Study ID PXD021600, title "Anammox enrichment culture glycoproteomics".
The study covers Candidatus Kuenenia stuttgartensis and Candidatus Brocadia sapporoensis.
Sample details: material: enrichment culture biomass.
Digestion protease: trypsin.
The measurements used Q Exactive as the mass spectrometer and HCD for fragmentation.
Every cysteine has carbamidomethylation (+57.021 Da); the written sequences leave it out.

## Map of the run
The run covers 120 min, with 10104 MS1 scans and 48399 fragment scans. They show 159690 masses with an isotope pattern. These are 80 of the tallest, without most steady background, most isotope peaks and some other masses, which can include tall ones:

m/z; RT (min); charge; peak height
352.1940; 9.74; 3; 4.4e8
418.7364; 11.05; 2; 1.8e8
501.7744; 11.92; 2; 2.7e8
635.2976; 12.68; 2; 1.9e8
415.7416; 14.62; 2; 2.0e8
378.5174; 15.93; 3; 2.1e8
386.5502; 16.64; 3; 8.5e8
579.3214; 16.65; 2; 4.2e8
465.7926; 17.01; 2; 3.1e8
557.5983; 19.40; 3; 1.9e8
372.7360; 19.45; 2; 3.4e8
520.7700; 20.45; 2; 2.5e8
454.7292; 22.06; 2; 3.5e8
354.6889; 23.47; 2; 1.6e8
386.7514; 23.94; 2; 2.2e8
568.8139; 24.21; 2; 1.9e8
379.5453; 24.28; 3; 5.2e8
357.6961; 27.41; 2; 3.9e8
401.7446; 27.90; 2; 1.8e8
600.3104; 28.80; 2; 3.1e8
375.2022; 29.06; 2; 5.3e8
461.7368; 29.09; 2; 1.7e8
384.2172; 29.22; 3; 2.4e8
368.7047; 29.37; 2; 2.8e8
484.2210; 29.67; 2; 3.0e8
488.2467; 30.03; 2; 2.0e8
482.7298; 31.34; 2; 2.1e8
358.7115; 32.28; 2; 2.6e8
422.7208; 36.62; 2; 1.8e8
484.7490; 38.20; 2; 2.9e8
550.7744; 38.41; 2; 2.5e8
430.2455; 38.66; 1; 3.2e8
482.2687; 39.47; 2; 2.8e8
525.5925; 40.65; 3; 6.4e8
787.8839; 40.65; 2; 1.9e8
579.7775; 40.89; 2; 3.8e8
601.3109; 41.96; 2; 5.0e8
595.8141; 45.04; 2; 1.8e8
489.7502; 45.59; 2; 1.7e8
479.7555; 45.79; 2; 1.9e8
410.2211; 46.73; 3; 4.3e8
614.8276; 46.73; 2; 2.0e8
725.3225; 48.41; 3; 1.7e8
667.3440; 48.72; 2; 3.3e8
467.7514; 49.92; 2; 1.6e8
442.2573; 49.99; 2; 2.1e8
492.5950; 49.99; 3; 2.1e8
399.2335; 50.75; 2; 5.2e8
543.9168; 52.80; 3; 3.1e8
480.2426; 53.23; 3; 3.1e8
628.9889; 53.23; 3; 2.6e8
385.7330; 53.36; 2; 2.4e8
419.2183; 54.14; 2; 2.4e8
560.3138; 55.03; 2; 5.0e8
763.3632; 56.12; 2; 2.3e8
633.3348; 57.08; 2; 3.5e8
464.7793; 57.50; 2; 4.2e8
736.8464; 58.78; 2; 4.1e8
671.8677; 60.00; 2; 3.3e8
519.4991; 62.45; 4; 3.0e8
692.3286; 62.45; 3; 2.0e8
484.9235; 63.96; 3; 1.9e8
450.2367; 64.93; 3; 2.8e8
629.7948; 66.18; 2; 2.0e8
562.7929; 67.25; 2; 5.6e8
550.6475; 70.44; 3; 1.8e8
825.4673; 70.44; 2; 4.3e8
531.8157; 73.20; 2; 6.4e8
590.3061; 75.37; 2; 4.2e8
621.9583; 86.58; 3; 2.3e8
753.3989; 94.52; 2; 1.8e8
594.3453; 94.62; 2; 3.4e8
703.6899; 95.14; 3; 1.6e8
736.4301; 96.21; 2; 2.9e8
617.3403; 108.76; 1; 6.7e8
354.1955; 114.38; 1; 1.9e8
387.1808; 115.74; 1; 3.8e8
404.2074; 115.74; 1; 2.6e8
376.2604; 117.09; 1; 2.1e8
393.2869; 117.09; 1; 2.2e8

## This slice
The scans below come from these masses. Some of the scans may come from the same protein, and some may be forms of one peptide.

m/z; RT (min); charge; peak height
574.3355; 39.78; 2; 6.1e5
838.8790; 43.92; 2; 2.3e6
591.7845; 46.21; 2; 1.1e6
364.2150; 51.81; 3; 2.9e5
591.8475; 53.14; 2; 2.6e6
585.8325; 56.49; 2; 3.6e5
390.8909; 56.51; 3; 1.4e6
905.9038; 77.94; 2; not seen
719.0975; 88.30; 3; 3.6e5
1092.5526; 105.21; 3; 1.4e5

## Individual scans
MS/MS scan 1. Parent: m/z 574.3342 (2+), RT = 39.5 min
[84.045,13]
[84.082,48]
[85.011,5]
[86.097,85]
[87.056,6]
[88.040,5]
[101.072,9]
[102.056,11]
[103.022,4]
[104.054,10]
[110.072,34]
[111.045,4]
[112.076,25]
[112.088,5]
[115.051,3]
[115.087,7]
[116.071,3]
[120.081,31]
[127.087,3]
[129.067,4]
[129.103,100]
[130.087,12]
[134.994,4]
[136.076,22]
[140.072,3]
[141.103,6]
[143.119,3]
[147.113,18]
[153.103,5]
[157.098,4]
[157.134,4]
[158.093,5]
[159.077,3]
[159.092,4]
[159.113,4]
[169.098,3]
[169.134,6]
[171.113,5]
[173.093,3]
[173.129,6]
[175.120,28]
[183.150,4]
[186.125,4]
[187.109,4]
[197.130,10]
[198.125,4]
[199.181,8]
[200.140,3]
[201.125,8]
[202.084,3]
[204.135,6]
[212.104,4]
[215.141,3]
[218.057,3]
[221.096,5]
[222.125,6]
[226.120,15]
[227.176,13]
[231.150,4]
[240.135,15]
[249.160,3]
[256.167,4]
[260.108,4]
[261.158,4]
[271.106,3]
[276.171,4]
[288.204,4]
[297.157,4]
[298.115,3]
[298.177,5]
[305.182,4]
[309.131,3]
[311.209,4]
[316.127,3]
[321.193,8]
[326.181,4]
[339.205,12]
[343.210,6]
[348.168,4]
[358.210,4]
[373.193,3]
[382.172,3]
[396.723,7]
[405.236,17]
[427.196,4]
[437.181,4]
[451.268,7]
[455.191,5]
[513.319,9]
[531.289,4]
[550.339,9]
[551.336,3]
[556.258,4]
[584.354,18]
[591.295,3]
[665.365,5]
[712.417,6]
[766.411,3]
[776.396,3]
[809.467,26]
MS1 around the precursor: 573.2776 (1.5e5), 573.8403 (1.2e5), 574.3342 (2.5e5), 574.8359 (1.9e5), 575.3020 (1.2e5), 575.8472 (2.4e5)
Assignment: [Gln->pyro-Glu]-QKVPQAGLPAR
Est. probability: 85%
Peaks accounted for: 86.097 = L/I immonium | 84.082 = K-17 immonium | 175.120 = y1 | 809.467 = y8 | 584.354 = y6 | 405.236 = y8^2 | 240.135 = b2 | 84.045 = a1 | 339.205 = b3 | 513.319 = y5 | 101.072 = Q immonium | 321.193 = b3-18 | 396.723 = y8-17^2 | 712.417 = y7 | 343.210 = y3 | 222.125 = b2-18 | 158.093 = y1-17 | 112.088 = R-17 immonium | 311.209 = a3 | 297.157 = internal PQA | 326.181 = y3-17

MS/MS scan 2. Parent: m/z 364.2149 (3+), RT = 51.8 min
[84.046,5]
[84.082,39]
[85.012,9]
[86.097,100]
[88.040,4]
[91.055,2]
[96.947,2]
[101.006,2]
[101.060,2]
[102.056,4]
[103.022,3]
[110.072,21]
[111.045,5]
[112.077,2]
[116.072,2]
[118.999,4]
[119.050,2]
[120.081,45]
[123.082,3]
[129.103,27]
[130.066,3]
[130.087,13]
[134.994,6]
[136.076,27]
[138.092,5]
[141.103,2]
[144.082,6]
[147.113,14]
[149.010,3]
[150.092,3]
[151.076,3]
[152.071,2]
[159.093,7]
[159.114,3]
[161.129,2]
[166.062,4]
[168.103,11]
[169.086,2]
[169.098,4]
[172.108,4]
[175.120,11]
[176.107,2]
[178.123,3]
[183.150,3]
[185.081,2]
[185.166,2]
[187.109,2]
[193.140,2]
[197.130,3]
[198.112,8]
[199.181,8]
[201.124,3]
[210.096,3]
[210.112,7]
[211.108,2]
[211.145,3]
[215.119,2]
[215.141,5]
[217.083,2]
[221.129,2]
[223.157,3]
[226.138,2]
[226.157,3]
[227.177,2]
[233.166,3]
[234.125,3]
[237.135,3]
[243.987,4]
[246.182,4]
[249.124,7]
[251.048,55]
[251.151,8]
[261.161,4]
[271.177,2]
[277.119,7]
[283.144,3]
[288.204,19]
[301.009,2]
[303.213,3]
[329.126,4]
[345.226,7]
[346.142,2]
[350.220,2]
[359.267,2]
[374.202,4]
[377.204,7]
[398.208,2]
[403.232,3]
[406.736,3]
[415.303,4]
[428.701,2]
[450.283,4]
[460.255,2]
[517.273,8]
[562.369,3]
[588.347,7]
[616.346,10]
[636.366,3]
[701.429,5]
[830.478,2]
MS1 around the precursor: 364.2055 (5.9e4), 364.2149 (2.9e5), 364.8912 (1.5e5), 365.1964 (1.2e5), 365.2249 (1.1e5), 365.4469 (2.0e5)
Assignment: LFELGKDIR
Est. probability: 95%
Peaks accounted for: 86.097 = L/I immonium | 120.081 = F immonium | 84.082 = K-17 immonium | 288.204 = y2 | 175.120 = y1 | 588.347 = y5 | 701.429 = y6 | 84.046 = E-18 immonium | 88.040 = D immonium | 261.161 = b2 | 102.056 = E immonium | 403.232 = y3 | 233.166 = a2 | 406.736 = y7-18^2 | 271.177 = y2-17 | 830.478 = y7

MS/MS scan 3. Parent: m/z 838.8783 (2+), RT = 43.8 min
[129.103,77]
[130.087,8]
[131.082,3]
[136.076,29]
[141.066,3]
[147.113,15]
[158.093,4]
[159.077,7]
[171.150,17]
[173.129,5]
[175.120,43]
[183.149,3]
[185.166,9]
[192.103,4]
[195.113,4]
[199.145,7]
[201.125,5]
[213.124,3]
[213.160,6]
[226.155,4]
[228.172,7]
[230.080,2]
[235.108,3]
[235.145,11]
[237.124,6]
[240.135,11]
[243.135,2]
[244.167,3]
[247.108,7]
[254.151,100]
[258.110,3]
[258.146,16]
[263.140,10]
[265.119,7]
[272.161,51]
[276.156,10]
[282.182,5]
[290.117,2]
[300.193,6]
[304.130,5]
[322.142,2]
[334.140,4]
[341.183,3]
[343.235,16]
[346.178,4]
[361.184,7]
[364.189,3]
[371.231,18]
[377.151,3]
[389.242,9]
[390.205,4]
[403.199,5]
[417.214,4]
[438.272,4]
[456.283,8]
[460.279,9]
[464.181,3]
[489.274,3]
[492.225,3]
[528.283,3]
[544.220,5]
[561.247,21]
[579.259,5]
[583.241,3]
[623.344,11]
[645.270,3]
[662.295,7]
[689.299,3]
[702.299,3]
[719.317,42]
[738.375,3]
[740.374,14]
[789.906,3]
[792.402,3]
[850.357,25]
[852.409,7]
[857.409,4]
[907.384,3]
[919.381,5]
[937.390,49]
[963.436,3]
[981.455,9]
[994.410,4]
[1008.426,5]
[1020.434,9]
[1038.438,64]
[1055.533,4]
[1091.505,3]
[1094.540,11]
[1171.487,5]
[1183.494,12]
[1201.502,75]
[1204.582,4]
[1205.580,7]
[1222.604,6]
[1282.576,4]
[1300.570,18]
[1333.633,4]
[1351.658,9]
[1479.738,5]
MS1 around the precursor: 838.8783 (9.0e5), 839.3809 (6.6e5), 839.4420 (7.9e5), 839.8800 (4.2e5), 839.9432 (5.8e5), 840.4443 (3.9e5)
Assignment: unknown

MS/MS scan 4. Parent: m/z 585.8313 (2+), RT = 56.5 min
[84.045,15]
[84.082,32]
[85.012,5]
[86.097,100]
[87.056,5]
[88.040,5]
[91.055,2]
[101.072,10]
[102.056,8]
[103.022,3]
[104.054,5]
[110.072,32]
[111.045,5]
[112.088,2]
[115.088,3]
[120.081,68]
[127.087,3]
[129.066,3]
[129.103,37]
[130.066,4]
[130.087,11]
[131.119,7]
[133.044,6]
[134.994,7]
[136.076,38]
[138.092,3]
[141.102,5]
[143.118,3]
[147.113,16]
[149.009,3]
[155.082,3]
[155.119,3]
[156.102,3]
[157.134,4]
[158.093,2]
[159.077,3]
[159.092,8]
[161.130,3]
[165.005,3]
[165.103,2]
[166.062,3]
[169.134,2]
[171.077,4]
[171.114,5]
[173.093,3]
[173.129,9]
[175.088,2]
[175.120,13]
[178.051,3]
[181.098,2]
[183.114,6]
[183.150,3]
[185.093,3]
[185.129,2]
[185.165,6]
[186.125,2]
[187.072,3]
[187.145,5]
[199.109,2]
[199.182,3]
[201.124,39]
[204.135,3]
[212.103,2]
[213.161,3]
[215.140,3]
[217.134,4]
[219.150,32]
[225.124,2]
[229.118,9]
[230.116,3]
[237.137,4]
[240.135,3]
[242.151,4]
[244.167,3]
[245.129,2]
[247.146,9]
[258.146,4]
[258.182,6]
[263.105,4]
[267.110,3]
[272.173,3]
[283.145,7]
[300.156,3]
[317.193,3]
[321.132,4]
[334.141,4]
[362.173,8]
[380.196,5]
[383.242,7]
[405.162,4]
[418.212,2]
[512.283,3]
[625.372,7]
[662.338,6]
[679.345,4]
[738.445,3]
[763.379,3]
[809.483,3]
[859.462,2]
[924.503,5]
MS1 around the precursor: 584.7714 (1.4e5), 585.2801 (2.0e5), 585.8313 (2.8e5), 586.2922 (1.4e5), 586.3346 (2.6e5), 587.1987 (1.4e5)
Assignment: VFDAIIEHVK
Est. probability: 99%
Peaks accounted for: 86.097 = L/I immonium | 120.081 = F immonium | 129.103 = y1-18 | 84.082 = K-17 immonium | 110.072 = H immonium | 219.150 = a2 | 147.113 = y1 | 84.045 = E-18 immonium | 130.087 = y1-17 | 247.146 = b2 | 102.056 = E immonium | 362.173 = b3 | 383.242 = y3 | 625.372 = y5 | 380.196 = internal IEH | 88.040 = D immonium | 924.503 = y8 | 334.141 = internal FDA | 512.283 = y4 | 809.483 = y7 | 738.445 = y6 | 300.156 = internal DAI

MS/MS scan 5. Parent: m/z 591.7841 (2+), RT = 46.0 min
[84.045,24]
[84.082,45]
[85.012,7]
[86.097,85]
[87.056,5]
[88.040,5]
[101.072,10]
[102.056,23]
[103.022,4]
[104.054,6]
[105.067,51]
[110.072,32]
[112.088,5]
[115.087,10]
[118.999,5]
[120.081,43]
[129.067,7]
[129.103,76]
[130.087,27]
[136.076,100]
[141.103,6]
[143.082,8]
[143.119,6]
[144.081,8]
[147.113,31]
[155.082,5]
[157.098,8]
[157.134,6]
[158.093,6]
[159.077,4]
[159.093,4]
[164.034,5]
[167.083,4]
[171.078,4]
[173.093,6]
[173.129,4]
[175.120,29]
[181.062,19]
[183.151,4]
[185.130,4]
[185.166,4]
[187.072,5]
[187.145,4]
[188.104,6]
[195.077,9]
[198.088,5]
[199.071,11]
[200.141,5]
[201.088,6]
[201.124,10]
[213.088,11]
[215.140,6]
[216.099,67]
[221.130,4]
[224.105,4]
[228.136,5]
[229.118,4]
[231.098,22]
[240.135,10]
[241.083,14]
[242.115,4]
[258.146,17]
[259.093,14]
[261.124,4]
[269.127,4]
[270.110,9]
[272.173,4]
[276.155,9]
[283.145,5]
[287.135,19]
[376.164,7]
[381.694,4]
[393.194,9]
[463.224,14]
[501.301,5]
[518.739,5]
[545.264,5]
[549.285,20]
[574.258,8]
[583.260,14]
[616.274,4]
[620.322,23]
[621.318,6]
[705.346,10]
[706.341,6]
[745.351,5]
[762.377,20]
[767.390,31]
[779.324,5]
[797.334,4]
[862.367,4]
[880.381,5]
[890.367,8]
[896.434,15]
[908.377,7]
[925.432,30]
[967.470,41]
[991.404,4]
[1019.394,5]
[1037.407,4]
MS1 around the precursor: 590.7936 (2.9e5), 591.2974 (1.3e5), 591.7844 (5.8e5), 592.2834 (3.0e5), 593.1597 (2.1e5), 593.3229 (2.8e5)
Assignment: SQAEFAGVSMR
Est. probability: 99%
Peaks accounted for: 216.099 = b2 | 120.081 = F immonium | 967.470 = y9 | 767.390 = y7 | 175.120 = y1 | 84.045 = E-18 immonium | 102.056 = E immonium | 620.322 = y6 | 549.285 = y5 | 287.135 = b3 | 896.434 = y8 | 199.071 = b2-17 | 101.072 = Q immonium | 270.110 = b3-17 | 393.194 = y3 | 376.164 = y3-17 | 158.093 = y1-17 | 104.054 = M immonium | 188.104 = a2 | 112.088 = R-17 immonium | 228.136 = internal AGV | 198.088 = b2-18 | 616.274 = b6-18 | 269.127 = b3-18

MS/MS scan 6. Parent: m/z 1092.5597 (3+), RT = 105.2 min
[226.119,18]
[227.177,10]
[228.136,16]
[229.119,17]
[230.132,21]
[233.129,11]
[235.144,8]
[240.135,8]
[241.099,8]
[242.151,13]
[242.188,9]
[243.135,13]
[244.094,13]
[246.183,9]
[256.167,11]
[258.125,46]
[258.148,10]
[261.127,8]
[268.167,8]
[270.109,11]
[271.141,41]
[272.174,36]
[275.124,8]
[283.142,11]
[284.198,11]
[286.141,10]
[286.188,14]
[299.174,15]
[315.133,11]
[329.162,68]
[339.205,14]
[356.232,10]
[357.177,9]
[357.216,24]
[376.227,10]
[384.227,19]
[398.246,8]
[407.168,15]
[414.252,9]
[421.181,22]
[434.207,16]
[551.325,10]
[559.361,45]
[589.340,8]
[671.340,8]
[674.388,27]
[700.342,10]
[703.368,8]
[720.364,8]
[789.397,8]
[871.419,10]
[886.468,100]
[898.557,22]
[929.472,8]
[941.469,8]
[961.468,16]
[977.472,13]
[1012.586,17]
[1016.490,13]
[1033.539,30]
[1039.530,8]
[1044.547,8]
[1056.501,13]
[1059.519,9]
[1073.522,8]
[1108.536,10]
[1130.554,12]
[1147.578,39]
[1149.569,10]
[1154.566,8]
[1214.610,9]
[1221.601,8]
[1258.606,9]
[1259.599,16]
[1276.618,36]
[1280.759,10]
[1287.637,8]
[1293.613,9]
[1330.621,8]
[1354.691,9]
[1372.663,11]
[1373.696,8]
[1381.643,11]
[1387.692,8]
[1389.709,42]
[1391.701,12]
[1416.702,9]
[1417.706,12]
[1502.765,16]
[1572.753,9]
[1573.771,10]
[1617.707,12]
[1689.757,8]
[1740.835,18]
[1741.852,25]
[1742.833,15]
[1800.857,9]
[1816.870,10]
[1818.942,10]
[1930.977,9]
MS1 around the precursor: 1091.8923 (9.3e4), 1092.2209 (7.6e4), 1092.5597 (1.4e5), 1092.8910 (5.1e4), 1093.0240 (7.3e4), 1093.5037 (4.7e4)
Assignment: WAALSGDTADIDKIDQAIIENFPDDTALVR via the M+2 peak
Est. probability: 85%
Peaks accounted for: 886.468 = y8 | 329.162 = b3 | 258.125 = b2 | 559.361 = y5 | 1389.709 = y12 | 1147.578 = y10 | 1276.618 = y11 | 1033.539 = y9 | 674.388 = y6 | 357.216 = internal IDK | 230.132 = a2 | 1502.765 = y13 | 1259.599 = y11-17 | 1016.490 = y9-17 | 1130.554 = y10-17 | 256.167 = internal AAL | 315.133 = internal DQA | 1372.663 = y12-17 | 284.198 = internal ALV | 258.148 = internal LSG | 1258.606 = y11-18 | 357.177 = internal IDQ | 1416.702 = y26^2 | 1572.753 = b15 | 720.364 = b14-18^2 | 240.135 = internal LSG-18

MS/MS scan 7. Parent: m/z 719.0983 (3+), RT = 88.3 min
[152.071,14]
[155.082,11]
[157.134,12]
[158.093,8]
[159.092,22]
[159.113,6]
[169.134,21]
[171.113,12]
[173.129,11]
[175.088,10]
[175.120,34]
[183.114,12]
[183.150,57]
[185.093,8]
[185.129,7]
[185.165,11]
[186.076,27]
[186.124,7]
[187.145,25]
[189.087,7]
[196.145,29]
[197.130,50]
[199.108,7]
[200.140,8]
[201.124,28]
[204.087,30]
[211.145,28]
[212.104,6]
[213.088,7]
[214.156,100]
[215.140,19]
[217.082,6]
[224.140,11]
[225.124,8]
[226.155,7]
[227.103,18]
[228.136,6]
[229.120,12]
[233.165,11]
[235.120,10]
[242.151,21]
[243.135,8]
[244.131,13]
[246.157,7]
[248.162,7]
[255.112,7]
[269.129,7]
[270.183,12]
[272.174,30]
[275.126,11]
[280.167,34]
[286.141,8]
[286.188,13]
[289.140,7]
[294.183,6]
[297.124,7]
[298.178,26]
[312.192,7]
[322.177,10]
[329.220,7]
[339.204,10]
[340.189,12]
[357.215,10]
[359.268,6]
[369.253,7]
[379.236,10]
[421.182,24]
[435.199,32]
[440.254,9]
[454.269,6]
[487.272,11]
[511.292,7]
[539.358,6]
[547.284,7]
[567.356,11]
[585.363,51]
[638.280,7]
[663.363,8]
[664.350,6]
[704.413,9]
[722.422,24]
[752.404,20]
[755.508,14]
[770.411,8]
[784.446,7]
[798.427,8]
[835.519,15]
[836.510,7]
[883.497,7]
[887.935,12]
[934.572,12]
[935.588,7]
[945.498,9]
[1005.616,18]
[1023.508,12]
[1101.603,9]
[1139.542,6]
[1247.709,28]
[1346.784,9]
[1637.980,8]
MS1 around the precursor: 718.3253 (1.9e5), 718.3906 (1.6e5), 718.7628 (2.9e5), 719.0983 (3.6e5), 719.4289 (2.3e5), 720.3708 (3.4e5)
Assignment: QIPLSVGLVGNAAVIHPELVK via the M+1 peak
Est. probability: 99%
Peaks accounted for: 214.156 = a2 | 585.363 = y5 | 280.167 = internal PLS-18 | 1247.709 = y12 | 298.178 = internal PLS | 722.422 = y6 | 242.151 = b2 | 1005.616 = y9 | 244.131 = internal SVG | 270.183 = internal VGL | 934.572 = y8 | 340.189 = internal PEL | 224.140 = b2-18 | 567.356 = y5-18 | 339.204 = b3 | 322.177 = b3-17 | 357.215 = internal LSVG | 1346.784 = y13 | 704.413 = y6-18 | 225.124 = b2-17 | 369.253 = internal VGLV | 359.268 = y3 | 454.269 = internal PLSVG

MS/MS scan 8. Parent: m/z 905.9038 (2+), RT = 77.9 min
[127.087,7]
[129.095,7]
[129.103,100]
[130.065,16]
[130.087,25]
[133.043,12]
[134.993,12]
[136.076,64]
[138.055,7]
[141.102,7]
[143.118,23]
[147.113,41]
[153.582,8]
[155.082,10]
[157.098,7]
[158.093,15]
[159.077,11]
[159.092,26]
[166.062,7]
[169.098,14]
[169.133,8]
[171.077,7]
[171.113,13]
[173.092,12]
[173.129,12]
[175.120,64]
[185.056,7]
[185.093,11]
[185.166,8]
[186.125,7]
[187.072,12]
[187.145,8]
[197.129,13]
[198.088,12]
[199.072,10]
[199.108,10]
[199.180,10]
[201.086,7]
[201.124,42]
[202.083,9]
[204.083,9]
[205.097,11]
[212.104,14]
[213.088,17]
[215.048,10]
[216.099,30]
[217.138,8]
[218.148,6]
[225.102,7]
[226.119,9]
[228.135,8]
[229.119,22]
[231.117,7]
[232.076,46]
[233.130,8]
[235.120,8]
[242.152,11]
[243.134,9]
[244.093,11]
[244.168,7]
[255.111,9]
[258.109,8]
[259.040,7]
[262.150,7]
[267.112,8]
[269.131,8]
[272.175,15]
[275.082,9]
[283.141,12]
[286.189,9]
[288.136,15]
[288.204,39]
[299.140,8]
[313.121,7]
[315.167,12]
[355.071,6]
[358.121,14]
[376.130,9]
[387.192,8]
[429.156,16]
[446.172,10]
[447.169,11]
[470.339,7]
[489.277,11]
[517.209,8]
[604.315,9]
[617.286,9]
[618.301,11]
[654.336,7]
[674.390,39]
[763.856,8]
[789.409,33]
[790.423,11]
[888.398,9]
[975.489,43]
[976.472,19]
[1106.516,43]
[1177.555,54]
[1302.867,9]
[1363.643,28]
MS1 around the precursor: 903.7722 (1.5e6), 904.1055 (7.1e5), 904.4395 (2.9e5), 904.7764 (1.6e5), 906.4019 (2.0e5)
Assignment: unidentified

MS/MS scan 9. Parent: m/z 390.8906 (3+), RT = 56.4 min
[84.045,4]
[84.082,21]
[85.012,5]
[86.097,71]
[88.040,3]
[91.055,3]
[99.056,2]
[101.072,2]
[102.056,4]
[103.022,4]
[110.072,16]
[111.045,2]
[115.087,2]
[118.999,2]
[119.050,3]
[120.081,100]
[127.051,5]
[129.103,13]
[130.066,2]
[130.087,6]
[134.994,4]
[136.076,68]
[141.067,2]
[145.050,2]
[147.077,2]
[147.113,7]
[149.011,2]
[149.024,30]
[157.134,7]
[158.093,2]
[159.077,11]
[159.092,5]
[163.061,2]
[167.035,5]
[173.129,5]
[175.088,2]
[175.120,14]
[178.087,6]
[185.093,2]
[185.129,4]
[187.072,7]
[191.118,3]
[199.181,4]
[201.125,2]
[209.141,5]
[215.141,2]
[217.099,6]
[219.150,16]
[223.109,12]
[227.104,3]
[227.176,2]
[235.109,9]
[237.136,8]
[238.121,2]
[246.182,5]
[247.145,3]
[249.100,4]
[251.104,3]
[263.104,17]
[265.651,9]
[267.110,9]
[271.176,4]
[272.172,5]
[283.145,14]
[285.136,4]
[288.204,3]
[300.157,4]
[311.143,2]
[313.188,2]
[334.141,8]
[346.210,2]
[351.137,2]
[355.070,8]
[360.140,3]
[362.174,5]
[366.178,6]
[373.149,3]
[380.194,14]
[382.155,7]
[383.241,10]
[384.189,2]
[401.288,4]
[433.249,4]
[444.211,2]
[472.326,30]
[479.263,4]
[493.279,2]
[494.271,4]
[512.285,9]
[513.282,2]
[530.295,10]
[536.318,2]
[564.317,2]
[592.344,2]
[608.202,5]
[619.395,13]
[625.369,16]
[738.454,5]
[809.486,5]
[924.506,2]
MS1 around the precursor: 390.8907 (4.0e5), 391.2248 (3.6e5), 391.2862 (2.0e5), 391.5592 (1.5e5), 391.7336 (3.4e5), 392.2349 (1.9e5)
The same neutral mass as scan 4, in a different charge state and at about the same time. Shared peaks include scan 4's b2, b3, y1, y3, y4, y5, y6 and y7.
Assignment: VFDAIIEHVK
Est. probability: 99%
Peaks accounted for: 120.081 = F immonium | 86.097 = L/I immonium | 84.082 = K-17 immonium | 219.150 = a2 | 625.369 = y5 | 110.072 = H immonium | 380.194 = internal IEH | 129.103 = y1-18 | 383.241 = y3 | 512.285 = y4 | 334.141 = internal FDA | 147.113 = y1 | 130.087 = y1-17 | 366.178 = internal EHV | 738.454 = y6 | 246.182 = y2 | 362.174 = b3 | 809.486 = y7 | 102.056 = E immonium | 494.271 = y4-18 | 84.045 = E-18 immonium | 479.263 = internal IEHV | 300.157 = internal DAI | 247.145 = b2 | 88.040 = D immonium | 493.279 = internal IIEH | 313.188 = y5^2

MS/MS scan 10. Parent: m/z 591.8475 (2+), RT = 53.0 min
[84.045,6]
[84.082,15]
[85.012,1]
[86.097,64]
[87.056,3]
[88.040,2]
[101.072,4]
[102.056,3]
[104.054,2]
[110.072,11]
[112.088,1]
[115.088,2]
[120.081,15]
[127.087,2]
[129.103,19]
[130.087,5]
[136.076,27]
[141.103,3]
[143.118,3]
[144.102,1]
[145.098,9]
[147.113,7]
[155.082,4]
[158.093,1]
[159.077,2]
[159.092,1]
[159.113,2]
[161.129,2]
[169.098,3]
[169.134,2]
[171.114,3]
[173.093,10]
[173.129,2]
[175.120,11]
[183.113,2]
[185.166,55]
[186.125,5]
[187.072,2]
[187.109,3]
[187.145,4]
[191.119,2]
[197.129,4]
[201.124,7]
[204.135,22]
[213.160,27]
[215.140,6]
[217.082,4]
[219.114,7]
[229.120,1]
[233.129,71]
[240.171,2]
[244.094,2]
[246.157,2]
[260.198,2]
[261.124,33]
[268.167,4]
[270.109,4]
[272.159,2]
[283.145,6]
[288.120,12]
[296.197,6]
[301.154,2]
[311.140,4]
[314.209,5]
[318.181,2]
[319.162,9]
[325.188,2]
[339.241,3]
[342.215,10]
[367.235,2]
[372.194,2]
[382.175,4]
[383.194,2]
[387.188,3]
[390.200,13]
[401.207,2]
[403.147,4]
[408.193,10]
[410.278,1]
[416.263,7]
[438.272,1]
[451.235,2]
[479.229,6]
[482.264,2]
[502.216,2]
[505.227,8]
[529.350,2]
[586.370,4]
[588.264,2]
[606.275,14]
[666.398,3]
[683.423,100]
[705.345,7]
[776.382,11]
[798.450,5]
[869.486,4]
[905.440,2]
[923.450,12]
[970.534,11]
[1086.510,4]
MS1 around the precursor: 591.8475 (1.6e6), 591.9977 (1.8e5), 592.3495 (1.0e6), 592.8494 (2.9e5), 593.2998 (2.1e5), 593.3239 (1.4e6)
Assignment: VLTADPGIGIAR
Est. probability: 99%
Peaks accounted for: 683.423 = y7 | 86.097 = L/I immonium | 185.166 = a2 | 213.160 = b2 | 288.120 = internal TAD | 970.534 = y10 | 175.120 = y1 | 342.215 = y7^2 | 416.263 = y4 | 296.197 = b3-18 | 798.450 = y8 | 314.209 = b3 | 586.370 = y6 | 869.486 = y9 | 270.109 = internal DPG | 268.167 = internal PGI | 666.398 = y7-17 | 367.235 = b4-18 | 246.157 = y2 | 383.194 = internal DPGI | 401.207 = internal LTAD | 482.264 = b5-18 | 529.350 = y5 | 325.188 = internal PGIG | 88.040 = D immonium | 158.093 = y1-17 | 112.088 = R-17 immonium | 438.272 = internal PGIGI

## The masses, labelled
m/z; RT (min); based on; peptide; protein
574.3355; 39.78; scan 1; [Gln->pyro-Glu]-QKVPQAGLPAR; hutU
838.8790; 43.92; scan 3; no label; -
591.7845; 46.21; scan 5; SQAEFAGVSMR; hutU
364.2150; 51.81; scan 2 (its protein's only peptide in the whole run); LFELGKDIR; uroporphyrinogen-III C-methyltransferase (A0A1V6LYM3) (rests on one peptide)
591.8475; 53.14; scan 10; VLTADPGIGIAR; hutU
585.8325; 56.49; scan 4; VFDAIIEHVK; hutU
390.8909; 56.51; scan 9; VFDAIIEHVK; hutU
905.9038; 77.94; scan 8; no label; -
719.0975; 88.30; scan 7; QIPLSVGLVGNAAVIHPELVK via the M+1 peak; hutU
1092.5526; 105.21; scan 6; WAALSGDTADIDKIDQAIIENFPDDTALVR via the M+2 peak; hutU

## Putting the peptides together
- Scans 1, 4, 5, 6, 7, 9 and 10: 6 peptides of Urocanate hydratase (hutU, Q1PZ48, Kuenenia stuttgartiensis). These scans cover residues 237-257, 301-310, 331-341, 370-399, 406-416 and 528-539 of its 561 residues.